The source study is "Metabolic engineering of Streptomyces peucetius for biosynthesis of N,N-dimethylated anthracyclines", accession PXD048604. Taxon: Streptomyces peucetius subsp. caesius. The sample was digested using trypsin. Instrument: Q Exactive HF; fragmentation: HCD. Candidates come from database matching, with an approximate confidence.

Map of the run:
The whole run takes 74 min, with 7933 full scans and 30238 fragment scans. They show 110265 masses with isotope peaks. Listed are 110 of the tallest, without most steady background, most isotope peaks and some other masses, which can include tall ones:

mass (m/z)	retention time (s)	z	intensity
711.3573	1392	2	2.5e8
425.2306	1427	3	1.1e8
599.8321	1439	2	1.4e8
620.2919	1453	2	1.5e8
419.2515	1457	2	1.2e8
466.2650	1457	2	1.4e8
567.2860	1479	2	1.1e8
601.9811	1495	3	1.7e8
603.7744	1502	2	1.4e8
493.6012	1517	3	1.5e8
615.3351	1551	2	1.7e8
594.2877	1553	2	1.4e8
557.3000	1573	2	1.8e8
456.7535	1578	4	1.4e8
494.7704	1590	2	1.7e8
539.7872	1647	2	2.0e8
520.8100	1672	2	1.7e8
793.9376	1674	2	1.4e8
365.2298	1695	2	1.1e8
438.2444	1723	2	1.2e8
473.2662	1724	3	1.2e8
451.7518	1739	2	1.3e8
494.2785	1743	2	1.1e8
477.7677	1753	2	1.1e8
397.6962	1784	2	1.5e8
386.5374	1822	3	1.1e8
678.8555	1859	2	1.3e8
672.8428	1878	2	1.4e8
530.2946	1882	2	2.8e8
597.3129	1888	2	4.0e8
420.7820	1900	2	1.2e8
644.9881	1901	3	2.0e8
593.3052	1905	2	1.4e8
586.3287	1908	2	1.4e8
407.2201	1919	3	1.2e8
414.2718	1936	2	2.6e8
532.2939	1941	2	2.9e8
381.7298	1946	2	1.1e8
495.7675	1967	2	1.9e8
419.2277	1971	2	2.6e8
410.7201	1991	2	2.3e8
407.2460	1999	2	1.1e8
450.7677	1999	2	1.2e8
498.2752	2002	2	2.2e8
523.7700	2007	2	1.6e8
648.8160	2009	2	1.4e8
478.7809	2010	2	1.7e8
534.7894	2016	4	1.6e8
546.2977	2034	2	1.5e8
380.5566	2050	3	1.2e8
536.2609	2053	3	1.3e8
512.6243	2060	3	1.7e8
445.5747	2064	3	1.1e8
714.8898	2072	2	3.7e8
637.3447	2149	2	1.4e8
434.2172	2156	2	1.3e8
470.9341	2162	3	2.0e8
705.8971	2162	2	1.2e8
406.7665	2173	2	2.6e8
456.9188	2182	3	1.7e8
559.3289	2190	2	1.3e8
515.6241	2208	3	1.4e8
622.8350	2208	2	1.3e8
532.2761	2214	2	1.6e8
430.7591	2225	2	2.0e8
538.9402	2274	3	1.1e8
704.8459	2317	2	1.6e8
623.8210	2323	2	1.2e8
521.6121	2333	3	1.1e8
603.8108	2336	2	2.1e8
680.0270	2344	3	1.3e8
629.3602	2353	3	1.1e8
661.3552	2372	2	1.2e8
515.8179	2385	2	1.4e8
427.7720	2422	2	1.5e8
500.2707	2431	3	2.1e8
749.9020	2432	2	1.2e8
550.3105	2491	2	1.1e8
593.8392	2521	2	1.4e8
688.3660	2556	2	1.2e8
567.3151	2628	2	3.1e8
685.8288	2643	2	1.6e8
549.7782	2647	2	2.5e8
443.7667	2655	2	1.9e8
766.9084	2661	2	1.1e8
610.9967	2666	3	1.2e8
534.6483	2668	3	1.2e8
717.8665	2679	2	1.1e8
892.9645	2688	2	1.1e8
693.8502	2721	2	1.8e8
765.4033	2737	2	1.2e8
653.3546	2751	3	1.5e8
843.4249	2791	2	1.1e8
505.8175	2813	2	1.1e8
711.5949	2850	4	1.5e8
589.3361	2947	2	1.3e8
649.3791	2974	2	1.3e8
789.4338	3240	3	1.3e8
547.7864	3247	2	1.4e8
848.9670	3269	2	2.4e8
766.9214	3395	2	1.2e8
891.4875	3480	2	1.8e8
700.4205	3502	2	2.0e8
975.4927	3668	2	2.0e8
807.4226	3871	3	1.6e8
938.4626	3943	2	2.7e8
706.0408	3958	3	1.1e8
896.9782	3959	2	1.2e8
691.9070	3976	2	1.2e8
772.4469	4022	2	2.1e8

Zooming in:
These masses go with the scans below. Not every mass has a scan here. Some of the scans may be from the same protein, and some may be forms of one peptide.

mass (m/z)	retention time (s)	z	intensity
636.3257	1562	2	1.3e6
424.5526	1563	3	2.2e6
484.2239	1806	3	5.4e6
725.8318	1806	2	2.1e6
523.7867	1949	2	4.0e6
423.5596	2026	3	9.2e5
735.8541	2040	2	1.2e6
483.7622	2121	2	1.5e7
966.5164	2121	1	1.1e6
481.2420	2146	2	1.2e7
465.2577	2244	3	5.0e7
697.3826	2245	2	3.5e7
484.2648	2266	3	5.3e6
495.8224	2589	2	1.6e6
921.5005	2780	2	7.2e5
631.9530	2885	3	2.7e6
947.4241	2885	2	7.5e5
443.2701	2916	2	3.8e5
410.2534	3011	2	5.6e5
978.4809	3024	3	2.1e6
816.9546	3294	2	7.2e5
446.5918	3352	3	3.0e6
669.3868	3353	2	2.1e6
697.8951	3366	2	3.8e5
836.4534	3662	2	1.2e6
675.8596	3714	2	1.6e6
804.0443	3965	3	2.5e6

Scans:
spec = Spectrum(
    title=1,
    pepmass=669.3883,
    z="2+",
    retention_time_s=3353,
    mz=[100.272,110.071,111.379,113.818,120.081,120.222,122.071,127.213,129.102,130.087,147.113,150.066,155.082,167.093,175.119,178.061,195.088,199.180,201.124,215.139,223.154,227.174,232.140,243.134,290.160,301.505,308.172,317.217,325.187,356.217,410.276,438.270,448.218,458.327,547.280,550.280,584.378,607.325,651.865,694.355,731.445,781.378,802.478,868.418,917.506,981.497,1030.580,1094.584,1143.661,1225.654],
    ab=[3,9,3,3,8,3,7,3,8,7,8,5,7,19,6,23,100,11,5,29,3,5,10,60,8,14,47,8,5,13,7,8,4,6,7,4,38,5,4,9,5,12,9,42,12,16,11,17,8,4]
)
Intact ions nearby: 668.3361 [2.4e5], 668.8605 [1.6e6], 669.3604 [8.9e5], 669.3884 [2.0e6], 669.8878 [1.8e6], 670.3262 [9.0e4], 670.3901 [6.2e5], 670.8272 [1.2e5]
Fragment matches: 195.088 is b2, 308.172 is b3, 584.378 is y6, 167.093 is a2, 917.506 is y9, 199.180 is internal-LL-CO, 1030.580 is y10, 802.478 is y8, 110.071 is imm. H, 129.102 is y1-H2O, 317.217 is y3, 438.270 is internal-PGLGL, 120.081 is imm. F, 290.160 is b3-H2O, 1143.661 is y11, 147.113 is y1, 155.082 is internal-PG, 130.087 is y1-NH3, 325.187 is internal-PGLG, 731.445 is y7, 607.325 is b6, 227.174 is internal-LL
Peptide call: GHLLDAFPGLGLK
Estimated probability: 90%
Other contenders: none found
Likely co-fragmented peptide: LEILSSFVSEGR, 2+, precursor 668.86. Ions: 175.119 is y1, 232.140 is y2, 243.134 is b2, 356.217 is b3, 448.218 is y4, 547.280 is y5, 694.355 is y6, 781.378 is y7, 868.418 is y8, 981.497 is y9, 1094.584 is y10

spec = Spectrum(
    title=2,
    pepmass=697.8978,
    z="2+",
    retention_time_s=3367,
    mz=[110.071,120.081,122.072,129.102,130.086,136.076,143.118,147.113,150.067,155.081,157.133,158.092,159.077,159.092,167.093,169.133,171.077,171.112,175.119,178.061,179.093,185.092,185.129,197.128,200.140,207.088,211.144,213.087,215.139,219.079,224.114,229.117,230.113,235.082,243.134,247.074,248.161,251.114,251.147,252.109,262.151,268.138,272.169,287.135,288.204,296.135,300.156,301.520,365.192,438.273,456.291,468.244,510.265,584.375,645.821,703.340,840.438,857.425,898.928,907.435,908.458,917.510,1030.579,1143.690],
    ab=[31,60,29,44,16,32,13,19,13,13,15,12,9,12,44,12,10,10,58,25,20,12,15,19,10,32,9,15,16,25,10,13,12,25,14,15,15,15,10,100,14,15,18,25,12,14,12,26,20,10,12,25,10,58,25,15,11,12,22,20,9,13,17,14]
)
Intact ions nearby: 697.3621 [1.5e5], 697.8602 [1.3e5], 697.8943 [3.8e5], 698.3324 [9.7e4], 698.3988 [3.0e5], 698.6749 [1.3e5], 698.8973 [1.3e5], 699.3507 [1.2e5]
Fragment matches: 252.109 is b2, 120.081 is imm. F, 584.375 is y6, 129.102 is y1-H2O, 110.071 is imm. H, 365.192 is b3, 147.113 is y1, 1030.579 is y10, 130.086 is y1-NH3, 1143.690 is y11, 917.510 is y9, 300.156 is internal-LDA, 224.114 is a2, 438.273 is internal-PGLGL, 908.458 is b8
Peptide call: GH[Carbamidomethyl]LLDAFPGLGLK
Estimated probability: 40%
Other contenders: [Carbamidomethyl]-GHLLDAFPGLGLK [30%]
Localization is not certain.

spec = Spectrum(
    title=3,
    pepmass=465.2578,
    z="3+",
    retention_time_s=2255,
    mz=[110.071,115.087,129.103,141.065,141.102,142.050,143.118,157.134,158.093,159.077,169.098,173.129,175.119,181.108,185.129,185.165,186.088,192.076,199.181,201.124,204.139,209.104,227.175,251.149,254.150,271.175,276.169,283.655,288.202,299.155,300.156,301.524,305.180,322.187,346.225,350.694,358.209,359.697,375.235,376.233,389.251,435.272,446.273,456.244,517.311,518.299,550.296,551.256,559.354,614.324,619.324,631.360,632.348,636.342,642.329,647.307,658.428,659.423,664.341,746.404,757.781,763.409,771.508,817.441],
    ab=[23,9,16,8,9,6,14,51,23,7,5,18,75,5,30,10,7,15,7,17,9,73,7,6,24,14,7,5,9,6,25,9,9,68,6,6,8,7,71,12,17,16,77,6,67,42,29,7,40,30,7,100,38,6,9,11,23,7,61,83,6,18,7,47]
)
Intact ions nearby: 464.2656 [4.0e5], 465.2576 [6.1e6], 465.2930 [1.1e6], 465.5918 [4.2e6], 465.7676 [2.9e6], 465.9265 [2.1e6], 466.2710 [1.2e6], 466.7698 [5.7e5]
Fragment matches: 446.273 is y4, 175.119 is y1, 209.104 is b2, 375.235 is y3, 322.187 is b3, 517.311 is y5, 664.341 is b6, 614.324 is y6-NH3, 550.296 is b5, 110.071 is imm. H, 158.093 is y1-NH3, 173.129 is internal-SL-CO, 763.409 is b7, 201.124 is internal-SL, 435.272 is b4, 271.175 is y2-NH3, 288.202 is y2, 358.209 is y3-NH3, 141.065 is internal-AS-H2O, 159.077 is internal-AS, 199.181 is internal-LL-CO, 227.175 is internal-LL, 186.088 is internal-NA, 636.342 is a6, 456.244 is internal-LLDN, 251.149 is internal-HL, 181.108 is a2
Peptide call: AHLLDNVNAASLR
Estimated probability: 99%
Other contenders: none found

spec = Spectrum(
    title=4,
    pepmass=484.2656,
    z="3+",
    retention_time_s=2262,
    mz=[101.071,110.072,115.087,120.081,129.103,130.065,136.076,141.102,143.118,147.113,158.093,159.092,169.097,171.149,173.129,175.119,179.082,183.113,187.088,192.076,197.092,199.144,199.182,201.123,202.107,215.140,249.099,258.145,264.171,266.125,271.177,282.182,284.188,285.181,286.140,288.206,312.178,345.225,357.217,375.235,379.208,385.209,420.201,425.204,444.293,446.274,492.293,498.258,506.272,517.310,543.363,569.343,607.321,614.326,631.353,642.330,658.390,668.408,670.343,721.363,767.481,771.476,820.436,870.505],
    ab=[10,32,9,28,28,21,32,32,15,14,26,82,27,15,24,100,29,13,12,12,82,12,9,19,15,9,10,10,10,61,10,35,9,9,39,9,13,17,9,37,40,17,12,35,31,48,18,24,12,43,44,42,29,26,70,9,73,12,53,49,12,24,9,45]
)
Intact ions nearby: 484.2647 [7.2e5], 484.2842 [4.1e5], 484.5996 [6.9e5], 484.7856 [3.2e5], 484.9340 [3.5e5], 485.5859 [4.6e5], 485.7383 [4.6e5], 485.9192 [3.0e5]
Against scan 3, this peptide measures about 57.02 Da heavier. Recurring here: scan 3's y1, y2, y3, y4 and y5. Shifted by that mass: scan 3's b2 to 266.125, b3 to 379.208, b4 to 492.293, b5 to 607.321, b6 to 721.363.
Fragment matches: 175.119 is y1, 631.353 is y6, 266.125 is b2, 721.363 is b6, 446.274 is y4, 517.310 is y5, 379.208 is b3, 375.235 is y3, 110.072 is imm. H, 607.321 is b5, 158.093 is y1-NH3, 614.326 is y6-NH3, 492.293 is b4, 271.177 is y2-NH3, 101.071 is a1, 288.206 is y2, 820.436 is b7
Peptide call: [Carbamidomethyl]-AHLLDNVNAASLR
Estimated probability: 60%
Other contenders: AH[Carbamidomethyl]LLDNVNAASLR [15%]
Localization is not certain.

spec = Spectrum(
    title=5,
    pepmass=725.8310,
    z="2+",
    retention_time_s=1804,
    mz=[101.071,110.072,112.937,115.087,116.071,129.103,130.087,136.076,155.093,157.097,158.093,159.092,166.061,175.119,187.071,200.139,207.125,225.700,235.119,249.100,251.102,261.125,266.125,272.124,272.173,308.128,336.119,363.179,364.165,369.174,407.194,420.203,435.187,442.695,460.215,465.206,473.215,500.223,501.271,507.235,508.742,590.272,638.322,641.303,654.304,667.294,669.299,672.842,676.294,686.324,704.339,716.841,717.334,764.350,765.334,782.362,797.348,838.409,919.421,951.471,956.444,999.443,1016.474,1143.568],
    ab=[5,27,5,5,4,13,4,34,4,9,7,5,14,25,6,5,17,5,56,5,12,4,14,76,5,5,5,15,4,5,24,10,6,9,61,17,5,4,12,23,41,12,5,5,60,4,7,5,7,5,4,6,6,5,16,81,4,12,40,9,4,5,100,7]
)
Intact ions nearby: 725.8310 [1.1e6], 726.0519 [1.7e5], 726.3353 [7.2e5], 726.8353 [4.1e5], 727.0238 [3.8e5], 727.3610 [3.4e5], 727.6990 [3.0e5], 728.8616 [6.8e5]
Fragment matches: 1016.474 is y9, 782.362 is y7, 272.124 is b3, 460.215 is y8^2, 654.304 is y6, 235.119 is internal-PH, 508.742 is y9^2, 919.421 is y8, 136.076 is imm. Y, 110.072 is imm. H, 175.119 is y1, 407.194 is a4, 507.235 is y5, 207.125 is internal-PH-CO, 765.334 is y7-NH3, 363.179 is y3, 266.125 is internal-HQ, 129.103 is a2, 590.272 is y10^2, 420.203 is y4, 157.097 is b2, 158.093 is y1-NH3, 669.299 is b6, 676.294 is y12^2, 435.187 is b4, 764.350 is y7-H2O, 101.071 is imm. Q, 336.119 is internal-GDY, 999.443 is y9-NH3, 641.303 is a6, 500.223 is y9-NH3^2, 667.294 is y12-H2O^2, 261.125 is internal-YP
Peptide call: VGDYPHQFSGGMR
Estimated probability: 99%
Other contenders: none found

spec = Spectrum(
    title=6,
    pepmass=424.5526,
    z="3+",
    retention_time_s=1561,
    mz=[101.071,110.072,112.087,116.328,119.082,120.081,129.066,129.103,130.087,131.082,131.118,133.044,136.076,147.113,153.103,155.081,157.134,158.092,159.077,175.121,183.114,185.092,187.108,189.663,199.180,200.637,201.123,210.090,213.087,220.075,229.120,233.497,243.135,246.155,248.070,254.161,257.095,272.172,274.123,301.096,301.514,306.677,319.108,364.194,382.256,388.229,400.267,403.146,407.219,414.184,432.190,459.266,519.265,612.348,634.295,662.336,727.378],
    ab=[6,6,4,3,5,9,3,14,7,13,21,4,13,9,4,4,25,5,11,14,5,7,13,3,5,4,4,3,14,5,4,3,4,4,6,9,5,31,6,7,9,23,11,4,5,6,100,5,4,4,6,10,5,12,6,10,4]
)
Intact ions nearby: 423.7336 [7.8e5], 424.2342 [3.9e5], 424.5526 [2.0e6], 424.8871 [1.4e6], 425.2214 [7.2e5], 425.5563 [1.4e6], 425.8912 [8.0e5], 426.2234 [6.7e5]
Fragment matches: 400.267 is y3, 306.677 is y5^2, 129.103 is y1-H2O, 612.348 is y5, 319.108 is internal-C[Carbamidomethyl]SA, 147.113 is y1, 301.096 is internal-C[Carbamidomethyl]SA-H2O, 130.087 is y1-NH3, 274.123 is b2, 432.190 is b4, 382.256 is y3-H2O, 727.378 is y6, 414.184 is b4-H2O, 364.194 is y6^2, 112.087 is imm. R-NH3, 133.044 is imm. C(cam), 200.637 is y3^2
Peptide call: LC[Carbamidomethyl]SAIDPDPRK
Estimated probability: 99%
Other contenders: none found

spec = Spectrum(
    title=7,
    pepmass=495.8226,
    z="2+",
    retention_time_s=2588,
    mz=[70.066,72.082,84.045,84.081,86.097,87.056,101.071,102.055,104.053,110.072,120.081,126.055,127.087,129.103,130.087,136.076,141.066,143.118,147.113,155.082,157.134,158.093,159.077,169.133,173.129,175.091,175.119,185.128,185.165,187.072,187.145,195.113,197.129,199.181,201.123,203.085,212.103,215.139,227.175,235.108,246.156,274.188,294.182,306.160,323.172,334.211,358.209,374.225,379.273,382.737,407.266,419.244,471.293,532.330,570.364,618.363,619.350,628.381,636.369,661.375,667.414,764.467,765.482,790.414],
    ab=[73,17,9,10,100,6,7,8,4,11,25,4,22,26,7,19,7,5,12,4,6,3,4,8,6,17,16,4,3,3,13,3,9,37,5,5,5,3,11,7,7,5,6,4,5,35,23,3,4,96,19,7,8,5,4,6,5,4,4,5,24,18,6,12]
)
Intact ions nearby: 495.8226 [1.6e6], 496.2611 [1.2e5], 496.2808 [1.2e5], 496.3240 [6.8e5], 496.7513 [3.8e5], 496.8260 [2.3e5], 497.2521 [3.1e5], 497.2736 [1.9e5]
Fragment matches: 86.097 is imm. L/I, 382.737 is y7^2, 70.066 is imm. P, 199.181 is a2, 334.211 is y6^2, 129.103 is y1-H2O, 667.414 is y6, 358.209 is y3, 407.266 is internal-LPPV, 764.467 is y7, 72.082 is imm. V, 147.113 is y1, 227.175 is b2, 84.081 is imm. K-NH3, 197.129 is internal-PV, 169.133 is internal-PV-CO, 471.293 is y4, 130.087 is y1-NH3, 618.363 is internal-PPVLPN, 87.056 is imm. N, 294.182 is internal-PPV, 212.103 is internal-PN, 570.364 is y5, 374.225 is y7-NH3^2, 195.113 is internal-PP
Peptide call: LLPPVLPNK
Estimated probability: 99%
Other contenders: none found

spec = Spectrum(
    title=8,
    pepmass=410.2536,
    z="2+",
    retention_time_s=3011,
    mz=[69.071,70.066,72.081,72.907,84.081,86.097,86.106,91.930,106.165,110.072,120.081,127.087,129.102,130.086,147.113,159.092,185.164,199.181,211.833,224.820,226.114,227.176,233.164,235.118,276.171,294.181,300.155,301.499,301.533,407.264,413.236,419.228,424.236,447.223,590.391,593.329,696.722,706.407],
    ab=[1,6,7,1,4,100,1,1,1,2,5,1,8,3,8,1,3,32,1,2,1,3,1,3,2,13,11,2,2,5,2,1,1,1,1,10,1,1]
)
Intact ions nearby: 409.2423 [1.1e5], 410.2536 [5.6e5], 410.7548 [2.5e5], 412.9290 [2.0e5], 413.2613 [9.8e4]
Fragment matches: 86.097 is imm. L/I, 199.181 is a2, 294.181 is y2, 300.155 is internal-IAD, 593.329 is y5, 147.113 is y1, 129.102 is y1-H2O, 407.264 is y3, 120.081 is imm. F, 84.081 is imm. K-NH3, 130.086 is y1-NH3, 227.176 is b2, 276.171 is y2-H2O, 413.236 is b4, 447.223 is internal-ADIF, 706.407 is y6
Peptide call: LIADIFK
Estimated probability: 98%
Other contenders: none found

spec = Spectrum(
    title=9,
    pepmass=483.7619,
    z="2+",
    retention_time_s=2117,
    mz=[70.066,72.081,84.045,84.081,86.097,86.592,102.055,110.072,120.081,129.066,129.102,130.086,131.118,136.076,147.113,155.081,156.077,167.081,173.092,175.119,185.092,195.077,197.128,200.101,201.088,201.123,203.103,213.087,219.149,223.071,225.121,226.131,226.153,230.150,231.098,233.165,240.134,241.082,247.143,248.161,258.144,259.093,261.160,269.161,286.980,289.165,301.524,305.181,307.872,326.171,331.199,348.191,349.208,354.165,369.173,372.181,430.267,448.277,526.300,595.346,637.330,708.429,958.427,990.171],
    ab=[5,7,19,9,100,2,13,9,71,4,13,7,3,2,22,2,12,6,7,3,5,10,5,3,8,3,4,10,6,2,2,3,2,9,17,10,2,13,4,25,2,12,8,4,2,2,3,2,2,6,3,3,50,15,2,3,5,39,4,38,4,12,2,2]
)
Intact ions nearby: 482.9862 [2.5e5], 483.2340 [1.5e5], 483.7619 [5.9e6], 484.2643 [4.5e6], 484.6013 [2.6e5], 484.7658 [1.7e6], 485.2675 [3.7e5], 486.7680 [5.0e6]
Fragment matches: 86.097 is imm. L/I, 120.081 is imm. F, 349.208 is y3, 448.277 is y4, 595.346 is y5, 248.161 is y2, 147.113 is y1, 84.045 is imm. E-H2O, 231.098 is a2, 354.165 is b3-H2O, 129.102 is y1-H2O, 102.055 is a1, 241.082 is b2-H2O, 259.093 is b2, 708.429 is y6, 233.165 is internal-LF-CO, 84.081 is imm. K-NH3, 230.150 is y2-H2O, 261.160 is internal-LF, 130.086 is y1-NH3, 72.081 is imm. V, 219.149 is internal-FV-CO, 430.267 is y4-H2O, 185.092 is internal-TT-H2O, 247.143 is internal-FV, 203.103 is internal-TT, 201.123 is internal-VT, 348.191 is internal-FVT, 331.199 is y3-H2O, 372.181 is b3
Peptide call: EELFVTTK
Estimated probability: 99%
Other contenders: none found

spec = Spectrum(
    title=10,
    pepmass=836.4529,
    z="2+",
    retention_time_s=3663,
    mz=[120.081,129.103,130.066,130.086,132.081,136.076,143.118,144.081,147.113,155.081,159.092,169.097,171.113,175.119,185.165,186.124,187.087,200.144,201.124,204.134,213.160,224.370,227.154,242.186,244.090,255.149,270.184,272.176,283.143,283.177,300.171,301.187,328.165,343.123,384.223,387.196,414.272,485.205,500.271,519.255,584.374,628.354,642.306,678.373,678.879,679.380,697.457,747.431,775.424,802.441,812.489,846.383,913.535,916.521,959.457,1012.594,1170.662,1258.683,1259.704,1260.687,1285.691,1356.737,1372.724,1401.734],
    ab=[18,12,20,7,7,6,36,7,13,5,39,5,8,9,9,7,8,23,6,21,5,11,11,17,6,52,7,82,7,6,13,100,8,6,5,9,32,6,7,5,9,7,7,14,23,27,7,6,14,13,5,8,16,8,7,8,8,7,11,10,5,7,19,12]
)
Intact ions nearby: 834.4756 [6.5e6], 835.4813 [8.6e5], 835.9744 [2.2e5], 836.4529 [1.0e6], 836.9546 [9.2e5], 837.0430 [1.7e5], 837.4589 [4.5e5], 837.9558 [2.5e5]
Fragment matches: no ion series assigned
Peptide call: no peptide assigned

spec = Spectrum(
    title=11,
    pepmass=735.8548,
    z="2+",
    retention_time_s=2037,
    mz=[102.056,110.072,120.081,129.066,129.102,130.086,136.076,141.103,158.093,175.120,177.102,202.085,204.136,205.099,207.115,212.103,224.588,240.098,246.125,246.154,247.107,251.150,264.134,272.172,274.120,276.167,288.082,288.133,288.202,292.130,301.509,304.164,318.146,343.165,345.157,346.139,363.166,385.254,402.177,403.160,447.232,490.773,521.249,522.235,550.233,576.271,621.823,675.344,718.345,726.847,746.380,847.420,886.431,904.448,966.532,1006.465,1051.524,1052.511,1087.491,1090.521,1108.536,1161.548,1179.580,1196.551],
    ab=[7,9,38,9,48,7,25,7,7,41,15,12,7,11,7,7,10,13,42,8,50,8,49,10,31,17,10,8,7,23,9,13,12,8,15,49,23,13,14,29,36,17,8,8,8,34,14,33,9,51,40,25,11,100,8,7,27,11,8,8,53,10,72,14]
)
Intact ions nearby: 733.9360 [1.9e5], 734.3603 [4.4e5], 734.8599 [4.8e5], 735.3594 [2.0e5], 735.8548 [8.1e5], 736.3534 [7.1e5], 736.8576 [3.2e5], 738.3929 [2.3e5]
Fragment matches: 904.448 is y9, 1179.580 is y12, 1108.536 is y11, 726.847 is precursor-H2O^2, 346.139 is b3-NH3, 264.134 is a2, 175.120 is y1, 746.380 is y7, 120.081 is imm. F, 447.232 is y4, 576.271 is y5, 675.344 is y6, 274.120 is b2-H2O, 403.160 is b4-NH3, 1051.524 is y10, 847.420 is y8, 136.076 is imm. Y, 292.130 is b2, 363.166 is b3, 345.157 is b3-H2O, 177.102 is internal-GF-CO, 402.177 is b4-H2O, 886.431 is y9-H2O, 205.099 is internal-GF, 1161.548 is y12-H2O, 129.066 is internal-AG, 246.154 is y2, 550.233 is b5-NH3, 1090.521 is y11-H2O, 102.056 is imm. E, 1006.465 is b10-H2O, 158.093 is y1-NH3
Peptide call: QYAGFGTAVESNAR
Estimated probability: 99%
Other contenders: none found

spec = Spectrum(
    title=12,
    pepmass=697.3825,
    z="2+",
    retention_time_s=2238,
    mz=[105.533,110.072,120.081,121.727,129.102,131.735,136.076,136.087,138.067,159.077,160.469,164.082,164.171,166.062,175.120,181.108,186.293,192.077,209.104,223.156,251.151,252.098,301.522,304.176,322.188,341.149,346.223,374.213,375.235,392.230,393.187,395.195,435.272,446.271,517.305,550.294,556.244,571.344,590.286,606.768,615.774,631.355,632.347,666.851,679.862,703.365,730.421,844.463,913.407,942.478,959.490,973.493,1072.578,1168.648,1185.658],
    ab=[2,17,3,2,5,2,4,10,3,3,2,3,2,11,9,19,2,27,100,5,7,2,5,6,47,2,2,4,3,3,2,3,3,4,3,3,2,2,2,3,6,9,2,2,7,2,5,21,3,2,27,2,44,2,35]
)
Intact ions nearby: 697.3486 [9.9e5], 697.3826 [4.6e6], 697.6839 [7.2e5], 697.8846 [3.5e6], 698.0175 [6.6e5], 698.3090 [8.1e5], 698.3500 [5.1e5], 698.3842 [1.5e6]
Same neutral mass as scan 3, in a different charge state and at about the same time. The peaks in common include that scan's b2, b3, b4, b5, y1, y3, y4 and y5.
Fragment matches: 209.104 is b2, 322.188 is b3, 1072.578 is y10, 1185.658 is y11, 959.490 is y9, 844.463 is y8, 181.108 is a2, 110.072 is imm. H, 631.355 is y6, 175.120 is y1, 251.151 is internal-HL, 304.176 is b3-H2O, 223.156 is internal-HL-CO, 730.421 is y7, 446.271 is y4, 550.294 is b5, 517.305 is y5, 375.235 is y3, 435.272 is b4, 159.077 is internal-AS
Peptide call: AHLLDNVNAASLR
Estimated probability: 99%
Other contenders: none found

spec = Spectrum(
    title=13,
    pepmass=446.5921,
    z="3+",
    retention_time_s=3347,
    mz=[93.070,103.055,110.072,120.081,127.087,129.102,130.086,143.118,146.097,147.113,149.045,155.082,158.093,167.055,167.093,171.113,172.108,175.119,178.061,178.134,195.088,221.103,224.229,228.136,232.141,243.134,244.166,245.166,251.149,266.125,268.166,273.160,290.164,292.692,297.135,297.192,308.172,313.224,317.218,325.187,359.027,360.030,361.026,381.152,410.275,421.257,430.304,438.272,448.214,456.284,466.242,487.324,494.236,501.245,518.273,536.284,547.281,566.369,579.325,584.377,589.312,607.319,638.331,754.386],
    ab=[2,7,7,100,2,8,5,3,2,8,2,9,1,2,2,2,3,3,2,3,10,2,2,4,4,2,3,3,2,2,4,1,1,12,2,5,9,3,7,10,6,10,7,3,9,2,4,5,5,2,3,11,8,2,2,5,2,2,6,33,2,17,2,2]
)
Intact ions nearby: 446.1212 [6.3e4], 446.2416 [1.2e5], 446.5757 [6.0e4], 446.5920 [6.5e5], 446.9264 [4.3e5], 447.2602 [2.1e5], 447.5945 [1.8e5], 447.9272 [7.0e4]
The same neutral mass as scan 1, at another charge and at about the same time. The peaks in common include scan 1's b2, b3, b6, y1, y3 and y6.
Fragment matches: 120.081 is imm. F, 584.377 is y6, 607.319 is b6, 292.692 is y6^2, 487.324 is y5, 195.088 is b2, 325.187 is internal-PGLG, 308.172 is b3, 155.082 is internal-PG, 129.102 is y1-H2O, 147.113 is y1, 317.218 is y3, 110.072 is imm. H, 579.325 is a6, 536.284 is b5, 130.086 is y1-NH3, 438.272 is internal-PGLGL, 228.136 is internal-GLG, 430.304 is y4, 268.166 is internal-PGL, 143.118 is internal-GL-CO, 244.166 is y5^2, 589.312 is b6-H2O, 518.273 is b5-H2O, 167.093 is a2, 171.113 is internal-GL, 754.386 is b7, 421.257 is b4, 127.087 is internal-PG-CO, 251.149 is internal-HL, 290.164 is b3-H2O
Peptide call: GHLLDAFPGLGLK
Estimated probability: 99%
Other contenders: none found

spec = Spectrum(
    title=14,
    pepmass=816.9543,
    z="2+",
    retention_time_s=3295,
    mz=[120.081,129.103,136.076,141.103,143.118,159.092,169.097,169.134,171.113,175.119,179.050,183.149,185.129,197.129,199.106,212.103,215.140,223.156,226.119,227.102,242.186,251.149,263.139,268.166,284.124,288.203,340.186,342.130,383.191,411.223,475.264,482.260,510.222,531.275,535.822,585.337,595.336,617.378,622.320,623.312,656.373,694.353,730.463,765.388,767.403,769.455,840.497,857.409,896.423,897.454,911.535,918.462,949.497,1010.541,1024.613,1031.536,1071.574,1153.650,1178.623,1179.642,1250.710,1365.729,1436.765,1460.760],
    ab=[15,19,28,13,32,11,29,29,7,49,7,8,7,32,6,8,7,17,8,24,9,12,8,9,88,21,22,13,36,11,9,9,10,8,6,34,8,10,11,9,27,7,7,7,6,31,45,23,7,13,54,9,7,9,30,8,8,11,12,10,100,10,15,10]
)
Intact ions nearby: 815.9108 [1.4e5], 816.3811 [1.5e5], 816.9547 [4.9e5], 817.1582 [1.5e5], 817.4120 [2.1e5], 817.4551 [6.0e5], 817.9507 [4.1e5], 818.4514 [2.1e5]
Fragment matches: 1250.710 is y12, 284.124 is internal-PAD, 911.535 is y9, 175.119 is y1, 840.497 is y8, 383.191 is b4, 585.337 is y5, 197.129 is b2, 769.455 is y7, 1024.613 is y10, 169.134 is a2, 169.097 is internal-PA, 656.373 is y6, 227.102 is internal-PE, 340.186 is internal-PEL, 288.203 is y2, 1436.765 is y14, 141.103 is internal-PA-CO, 342.130 is internal-DPE, 1153.650 is y11, 411.223 is internal-PELA, 510.222 is internal-PADPE, 1365.729 is y13, 268.166 is b3, 482.260 is internal-PELAA, 185.129 is internal-LA, 199.106 is internal-PE-CO
Peptide call: VPADPELAALAPAELR
Estimated probability: 99%
Other contenders: none found

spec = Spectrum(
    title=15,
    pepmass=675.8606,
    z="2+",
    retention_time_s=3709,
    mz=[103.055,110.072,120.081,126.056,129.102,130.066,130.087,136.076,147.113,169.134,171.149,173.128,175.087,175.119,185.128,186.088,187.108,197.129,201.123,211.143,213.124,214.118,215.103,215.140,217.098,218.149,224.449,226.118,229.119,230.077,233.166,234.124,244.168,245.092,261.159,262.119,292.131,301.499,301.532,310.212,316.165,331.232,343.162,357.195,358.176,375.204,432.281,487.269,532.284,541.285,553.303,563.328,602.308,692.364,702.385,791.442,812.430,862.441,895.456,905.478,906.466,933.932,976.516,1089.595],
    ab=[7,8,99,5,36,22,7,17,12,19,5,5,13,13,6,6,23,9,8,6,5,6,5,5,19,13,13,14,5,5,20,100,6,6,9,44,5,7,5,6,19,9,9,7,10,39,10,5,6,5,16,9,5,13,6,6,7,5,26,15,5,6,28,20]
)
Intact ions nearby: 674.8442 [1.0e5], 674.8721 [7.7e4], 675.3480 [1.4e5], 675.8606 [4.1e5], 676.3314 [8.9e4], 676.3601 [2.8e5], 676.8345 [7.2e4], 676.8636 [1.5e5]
Fragment matches: 234.124 is a2, 120.081 is imm. F, 262.119 is b2, 375.204 is b3, 129.102 is y1-H2O, 976.516 is y9, 233.166 is internal-FL-CO, 1089.595 is y10, 905.478 is y8, 692.364 is y6, 218.149 is y2, 147.113 is y1, 432.281 is y4, 358.176 is b3-NH3, 197.129 is internal-TL-H2O, 343.162 is internal-NVE, 331.232 is y3, 563.328 is y5, 261.159 is internal-FL, 201.123 is y2-NH3, 357.195 is b3-H2O, 130.087 is y1-NH3, 214.118 is internal-NV, 791.442 is y7, 245.092 is b2-NH3, 185.128 is internal-LA, 186.088 is internal-AN, 229.119 is internal-VE, 215.140 is internal-TL
Peptide call: NFLANVEMTLAK
Estimated probability: 99%
Other contenders: none found

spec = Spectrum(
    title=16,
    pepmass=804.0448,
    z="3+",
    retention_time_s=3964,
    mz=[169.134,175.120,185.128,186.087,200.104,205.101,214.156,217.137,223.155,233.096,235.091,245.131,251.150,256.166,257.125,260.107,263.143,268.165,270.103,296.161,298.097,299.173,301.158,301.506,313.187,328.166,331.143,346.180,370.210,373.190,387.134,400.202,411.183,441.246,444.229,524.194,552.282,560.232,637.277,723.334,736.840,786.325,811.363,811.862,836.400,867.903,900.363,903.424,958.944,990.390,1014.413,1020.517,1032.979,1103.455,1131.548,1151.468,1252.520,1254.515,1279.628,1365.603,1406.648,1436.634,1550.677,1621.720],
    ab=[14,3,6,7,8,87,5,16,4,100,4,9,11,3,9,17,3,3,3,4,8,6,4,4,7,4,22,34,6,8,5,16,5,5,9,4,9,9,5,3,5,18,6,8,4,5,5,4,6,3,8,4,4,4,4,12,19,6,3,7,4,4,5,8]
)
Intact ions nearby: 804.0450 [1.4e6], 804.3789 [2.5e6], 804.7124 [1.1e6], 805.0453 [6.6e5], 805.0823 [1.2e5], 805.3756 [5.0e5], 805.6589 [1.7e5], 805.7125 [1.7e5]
Fragment matches: 233.096 is b2, 205.101 is a2, 346.180 is b3, 331.143 is internal-MQA, 1252.520 is y10, 786.325 is y6, 260.107 is internal-MQ, 400.202 is y3, 1151.468 is y9, 251.150 is internal-HL, 245.131 is y2-H2O, 560.232 is y4, 444.229 is internal-IMQA, 257.125 is internal-ANA, 1621.720 is y14, 1014.413 is y8, 373.190 is internal-IMQ, 200.104 is internal-QA, 298.097 is internal-C[Carbamidomethyl]H, 811.862 is y14^2 iso1, 313.187 is internal-QAI, 186.087 is internal-AN, 1365.603 is y11, 370.210 is internal-AIAN, 958.944 is y17-NH3^2, 185.128 is internal-AI, 811.363 is y14^2, 299.173 is internal-IAN, 387.134 is internal-PEC[Carbamidomethyl], 1550.677 is y13, 411.183 is internal-C[Carbamidomethyl]HL, 900.363 is y7, 637.277 is internal-PEC[Carbamidomethyl]HL, 867.903 is y15^2, 903.424 is y16^2, 328.166 is b3-H2O, 524.194 is internal-PEC[Carbamidomethyl]H, 223.155 is internal-HL-CO, 1032.979 is y18^2, 1436.634 is y12, 263.143 is y2, 270.103 is internal-C[Carbamidomethyl]H-CO, 256.166 is internal-AIA
Peptide call: TMIMQAIANAITHNNPEC[Carbamidomethyl]HLM
Estimated probability: 99%
Other contenders: none found

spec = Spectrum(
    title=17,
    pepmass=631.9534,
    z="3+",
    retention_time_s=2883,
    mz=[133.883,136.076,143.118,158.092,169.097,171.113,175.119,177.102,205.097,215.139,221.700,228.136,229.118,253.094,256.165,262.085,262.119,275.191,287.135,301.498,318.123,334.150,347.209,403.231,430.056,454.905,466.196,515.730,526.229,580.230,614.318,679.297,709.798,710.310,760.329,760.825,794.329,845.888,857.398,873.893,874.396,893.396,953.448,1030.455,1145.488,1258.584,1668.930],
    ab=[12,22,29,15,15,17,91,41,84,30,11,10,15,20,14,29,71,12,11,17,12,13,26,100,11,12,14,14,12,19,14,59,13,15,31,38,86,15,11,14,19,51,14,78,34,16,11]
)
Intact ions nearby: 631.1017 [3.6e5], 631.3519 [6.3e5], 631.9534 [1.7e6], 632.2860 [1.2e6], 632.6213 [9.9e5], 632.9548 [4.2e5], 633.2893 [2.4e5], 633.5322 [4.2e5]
Fragment matches: 175.119 is y1, 794.329 is y6, 205.097 is b2, 1030.455 is y8, 262.119 is b3, 679.297 is y5, 893.396 is y7, 177.102 is a2, 760.825 is y12^2 iso1, 1145.488 is y9, 760.329 is y12^2, 215.139 is internal-LT, 143.118 is internal-GL-CO, 262.085 is internal-TC[Carbamidomethyl], 253.094 is internal-DH, 874.396 is y15^2 iso1, 580.230 is y4, 171.113 is internal-GL, 1258.584 is y10, 229.118 is internal-LD, 158.092 is y1-NH3, 466.196 is y3, 515.730 is y8^2, 873.893 is y15^2, 709.798 is y11^2, 318.123 is y2-NH3, 228.136 is internal-GGL
Peptide call: FGGLTC[Carbamidomethyl]LDHVDVNMC[Carbamidomethyl]R
Estimated probability: 99%
Other contenders: none found

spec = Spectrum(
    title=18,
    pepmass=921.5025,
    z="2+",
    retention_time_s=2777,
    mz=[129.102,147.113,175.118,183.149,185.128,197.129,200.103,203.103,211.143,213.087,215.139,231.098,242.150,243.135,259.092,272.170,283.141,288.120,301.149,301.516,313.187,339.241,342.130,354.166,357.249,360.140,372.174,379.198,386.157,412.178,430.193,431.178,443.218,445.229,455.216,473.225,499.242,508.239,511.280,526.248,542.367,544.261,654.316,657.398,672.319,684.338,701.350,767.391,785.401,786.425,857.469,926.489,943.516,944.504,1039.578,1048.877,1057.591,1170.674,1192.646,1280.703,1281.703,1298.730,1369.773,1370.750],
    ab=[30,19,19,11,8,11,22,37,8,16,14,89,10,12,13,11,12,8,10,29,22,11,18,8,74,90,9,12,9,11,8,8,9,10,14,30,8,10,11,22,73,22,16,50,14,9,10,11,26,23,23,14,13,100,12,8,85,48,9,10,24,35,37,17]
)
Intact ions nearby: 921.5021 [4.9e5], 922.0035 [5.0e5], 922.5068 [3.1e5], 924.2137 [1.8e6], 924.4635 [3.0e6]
Fragment matches: 944.504 is y9, 360.140 is b3, 231.098 is b2, 1057.591 is y10, 357.249 is y3, 542.367 is y5, 657.398 is y6, 1170.674 is y11, 1369.773 is y13, 203.103 is a2, 1298.730 is y12, 129.102 is y1-H2O, 473.225 is b4, 785.401 is b7, 1281.703 is y12-NH3, 857.469 is y8, 200.103 is internal-AQ, 313.187 is internal-LAQ, 526.248 is b5-H2O, 544.261 is b5, 147.113 is y1, 342.130 is b3-H2O, 654.316 is b6-H2O, 213.087 is b2-H2O, 672.319 is b6, 455.216 is b4-H2O, 926.489 is y9-H2O, 215.139 is internal-EL-CO, 259.092 is internal-EE, 243.135 is internal-EL, 1039.578 is y10-H2O, 183.149 is internal-PI-CO, 767.391 is b7-H2O, 339.241 is y3-H2O, 445.229 is a4, 242.150 is internal-QL, 301.149 is internal-N[Deamidated]GK, 372.174 is internal-EEL, 185.128 is internal-LA, 288.120 is internal-SAE, 430.193 is internal-EN[Deamidated]GK, 354.166 is internal-EEL-H2O, 211.143 is internal-PI
Peptide call: TEELAQLISAEN[Deamidated]GKPIK
Estimated probability: 65%
Other contenders: TEEIAQLISAEN[Deamidated]GKPIK [35%]
These differ only by I and L, which have the same mass.

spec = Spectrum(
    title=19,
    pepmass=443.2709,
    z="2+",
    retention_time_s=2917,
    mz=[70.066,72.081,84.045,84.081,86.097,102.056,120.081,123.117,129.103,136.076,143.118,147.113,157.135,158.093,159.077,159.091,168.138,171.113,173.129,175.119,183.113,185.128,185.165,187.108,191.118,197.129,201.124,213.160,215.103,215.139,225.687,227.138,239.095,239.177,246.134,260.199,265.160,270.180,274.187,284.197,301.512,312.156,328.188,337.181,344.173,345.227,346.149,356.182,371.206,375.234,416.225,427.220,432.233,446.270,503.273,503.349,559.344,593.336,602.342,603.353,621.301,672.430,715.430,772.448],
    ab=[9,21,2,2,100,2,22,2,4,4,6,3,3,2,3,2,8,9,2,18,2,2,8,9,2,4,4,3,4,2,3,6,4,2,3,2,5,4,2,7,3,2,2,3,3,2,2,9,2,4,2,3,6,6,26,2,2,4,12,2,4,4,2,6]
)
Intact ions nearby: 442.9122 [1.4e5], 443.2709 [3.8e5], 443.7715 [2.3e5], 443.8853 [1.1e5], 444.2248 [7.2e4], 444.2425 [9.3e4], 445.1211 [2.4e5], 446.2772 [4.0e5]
Fragment matches: 86.097 is imm. L/I, 503.273 is y4, 72.081 is imm. V, 175.119 is y1, 602.342 is y5, 171.113 is b2, 185.165 is internal-LV-CO, 284.197 is b3, 772.448 is y7, 432.233 is y3, 143.118 is a2, 270.180 is internal-GLV, 344.173 is y2-NH3, 213.160 is internal-LV, 715.430 is y6, 159.091 is imm. W, 158.093 is y1-NH3
Peptide call: LGLVAAWR
Estimated probability: 99%
Other contenders: none found

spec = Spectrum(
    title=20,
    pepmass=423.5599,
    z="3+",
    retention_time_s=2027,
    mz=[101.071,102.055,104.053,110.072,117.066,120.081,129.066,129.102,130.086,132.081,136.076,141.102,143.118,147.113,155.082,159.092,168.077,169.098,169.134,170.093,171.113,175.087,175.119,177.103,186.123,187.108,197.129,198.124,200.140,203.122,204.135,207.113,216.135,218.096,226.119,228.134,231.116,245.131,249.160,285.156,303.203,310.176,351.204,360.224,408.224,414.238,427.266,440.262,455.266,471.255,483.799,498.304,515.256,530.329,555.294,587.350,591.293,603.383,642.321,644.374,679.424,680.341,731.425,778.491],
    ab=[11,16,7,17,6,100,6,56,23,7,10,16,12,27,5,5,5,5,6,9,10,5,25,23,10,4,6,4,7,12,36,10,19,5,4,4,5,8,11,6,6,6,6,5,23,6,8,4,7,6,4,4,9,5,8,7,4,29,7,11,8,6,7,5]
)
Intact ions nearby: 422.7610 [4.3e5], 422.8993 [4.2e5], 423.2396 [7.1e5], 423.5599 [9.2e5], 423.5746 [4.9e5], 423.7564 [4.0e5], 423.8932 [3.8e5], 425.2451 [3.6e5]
Fragment matches: 120.081 is imm. F, 129.102 is y1-H2O, 204.135 is y2, 147.113 is y1, 130.086 is y1-NH3, 408.224 is y4, 141.102 is b3-H2O^2, 102.055 is imm. E, 186.123 is y2-H2O, 555.294 is y5, 427.266 is b5, 642.321 is y6, 200.140 is b2, 351.204 is y3, 498.304 is b6, 228.134 is internal-VAG, 187.108 is y2-NH3
Peptide call: AKVAGAESFGFGK
Estimated probability: 99%
Other contenders: none found

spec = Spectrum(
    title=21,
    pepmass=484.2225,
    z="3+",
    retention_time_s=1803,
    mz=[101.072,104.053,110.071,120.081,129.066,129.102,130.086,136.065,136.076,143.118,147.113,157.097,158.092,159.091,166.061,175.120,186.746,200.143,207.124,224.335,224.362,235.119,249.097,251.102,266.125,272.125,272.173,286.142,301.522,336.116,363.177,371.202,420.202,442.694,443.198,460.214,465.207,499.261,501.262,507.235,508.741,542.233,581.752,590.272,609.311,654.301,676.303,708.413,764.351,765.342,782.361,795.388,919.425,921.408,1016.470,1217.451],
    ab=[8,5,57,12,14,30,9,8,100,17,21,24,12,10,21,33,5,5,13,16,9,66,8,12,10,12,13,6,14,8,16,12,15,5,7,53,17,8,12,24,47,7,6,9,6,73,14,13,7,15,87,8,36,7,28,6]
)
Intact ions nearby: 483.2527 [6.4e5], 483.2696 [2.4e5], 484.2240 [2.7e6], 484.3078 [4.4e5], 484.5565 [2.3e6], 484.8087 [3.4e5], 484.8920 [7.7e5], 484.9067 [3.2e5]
Same neutral mass as scan 5, at another charge and at about the same time. Shared peaks include scan 5's y6, y7, y8, y8^2, y9, y9^2, y10^2 and y12^2.
Fragment matches: 136.076 is imm. Y, 782.361 is y7, 654.301 is y6, 235.119 is internal-PH, 110.071 is imm. H, 460.214 is y8^2, 508.741 is y9^2, 919.425 is y8, 175.120 is y1, 129.102 is a2, 1016.470 is y9, 157.097 is b2, 507.235 is y5, 363.177 is y3, 420.202 is y4, 765.342 is y7-NH3, 676.303 is y12^2, 207.124 is internal-PH-CO, 120.081 is imm. F, 272.125 is b3, 158.092 is y1-NH3, 266.125 is internal-HQ, 590.272 is y10^2, 101.072 is imm. Q, 764.351 is y7-H2O, 581.752 is y10-NH3^2, 104.053 is imm. M
Peptide call: VGDYPHQFSGGMR
Estimated probability: 99%
Other contenders: none found

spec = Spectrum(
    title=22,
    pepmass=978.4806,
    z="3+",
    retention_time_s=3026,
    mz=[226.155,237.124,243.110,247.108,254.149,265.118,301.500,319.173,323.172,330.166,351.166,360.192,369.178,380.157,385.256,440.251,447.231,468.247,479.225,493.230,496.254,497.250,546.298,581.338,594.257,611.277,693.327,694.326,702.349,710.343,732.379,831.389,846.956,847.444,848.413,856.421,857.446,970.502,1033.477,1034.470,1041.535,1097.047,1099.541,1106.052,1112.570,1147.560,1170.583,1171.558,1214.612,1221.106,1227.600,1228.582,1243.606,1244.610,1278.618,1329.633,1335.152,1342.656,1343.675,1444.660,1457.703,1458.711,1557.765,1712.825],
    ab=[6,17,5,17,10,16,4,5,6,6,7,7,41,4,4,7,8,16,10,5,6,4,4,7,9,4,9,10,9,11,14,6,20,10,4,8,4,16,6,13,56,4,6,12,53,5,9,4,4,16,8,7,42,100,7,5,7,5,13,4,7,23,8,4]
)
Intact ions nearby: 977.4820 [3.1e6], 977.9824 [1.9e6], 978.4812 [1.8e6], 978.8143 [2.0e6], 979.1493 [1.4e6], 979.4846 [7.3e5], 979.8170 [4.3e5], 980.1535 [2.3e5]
Fragment matches: 1041.535 is y18^2, 1112.570 is y10, 846.956 is y15^2, 237.124 is a2, 247.108 is b2-H2O, 1221.106 is y21^2, 265.118 is b2, 1106.052 is y19^2, 1170.583 is y20^2, 702.349 is y6, 1227.600 is y11, 360.192 is b3-H2O, 1278.618 is y22^2, 581.338 is internal-PLRVD, 1335.152 is y23^2, 330.166 is internal-TLD, 831.389 is y7, 493.230 is b4, 1097.047 is y19-H2O^2
Peptide call: YTLDTEEPYEPLRVDPAIEAQQAER
Estimated probability: 90%
Other contenders: none found
Likely co-fragmented peptide: GANPGVDVPIGEDWVQGSR, 2+, precursor 976.98. Ions: 243.110 is b3, 319.173 is y3, 447.231 is y4, 496.254 is b6, 546.298 is y5, 611.277 is b7, 710.343 is b8, 732.379 is y6, 1033.477 is y9, 1243.606 is y11, 1457.703 is y13

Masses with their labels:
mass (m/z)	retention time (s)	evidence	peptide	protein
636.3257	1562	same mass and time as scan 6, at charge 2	LC[Carbamidomethyl]SAIDPDPRK	-
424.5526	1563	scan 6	LC[Carbamidomethyl]SAIDPDPRK	-
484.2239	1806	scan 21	VGDYPHQFSGGMR	-
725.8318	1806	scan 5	VGDYPHQFSGGMR	-
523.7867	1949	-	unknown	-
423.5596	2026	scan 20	AKVAGAESFGFGK	-
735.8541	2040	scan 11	QYAGFGTAVESNAR	Methylmalonyl-CoA mutase family protein (A0ABY6ICS5)
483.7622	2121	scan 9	EELFVTTK	-
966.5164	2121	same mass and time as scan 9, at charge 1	EELFVTTK	-
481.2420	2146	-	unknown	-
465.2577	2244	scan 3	AHLLDNVNAASLR	-
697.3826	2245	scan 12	AHLLDNVNAASLR	-
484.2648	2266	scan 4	[Carbamidomethyl]-AHLLDNVNAASLR (uncertain)	-
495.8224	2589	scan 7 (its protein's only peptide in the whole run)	LLPPVLPNK	Fumarylacetoacetate hydrolase family protein (A0ABY6IFZ2) (rests on one peptide)
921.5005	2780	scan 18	TEELAQLISAEN[Deamidated]GKPIK (I or L uncertain)	-
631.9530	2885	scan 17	FGGLTC[Carbamidomethyl]LDHVDVNMC[Carbamidomethyl]R	-
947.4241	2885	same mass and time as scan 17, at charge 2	FGGLTC[Carbamidomethyl]LDHVDVNMC[Carbamidomethyl]R	-
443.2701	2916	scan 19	LGLVAAWR	-
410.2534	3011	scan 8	LIADIFK	Methylmalonyl-CoA mutase family protein (A0ABY6ICS5)
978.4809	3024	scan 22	YTLDTEEPYEPLRVDPAIEAQQAER	Methylmalonyl-CoA mutase family protein (A0ABY6ICS5)
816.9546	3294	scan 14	VPADPELAALAPAELR	-
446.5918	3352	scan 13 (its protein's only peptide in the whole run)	GHLLDAFPGLGLK	DUF4865 family protein (A0ABY6I4Q5) (rests on one peptide)
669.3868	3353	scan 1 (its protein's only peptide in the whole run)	GHLLDAFPGLGLK	DUF4865 family protein (A0ABY6I4Q5) (rests on one peptide)
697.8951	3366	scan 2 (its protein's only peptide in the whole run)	GH[Carbamidomethyl]LLDAFPGLGLK (only a guess)	DUF4865 family protein (A0ABY6I4Q5), if the peptide is right (rests on one peptide)
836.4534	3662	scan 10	unknown	-
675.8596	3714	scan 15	NFLANVEMTLAK	-
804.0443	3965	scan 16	TMIMQAIANAITHNNPEC[Carbamidomethyl]HLM	-

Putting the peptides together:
- Scans 8, 11 and 22: 3 peptides of Methylmalonyl-CoA mutase family protein (OGH68_22750, A0ABY6ICS5). These scans cover residues 55-68, 187-193 and 438-462 of its 526 residues.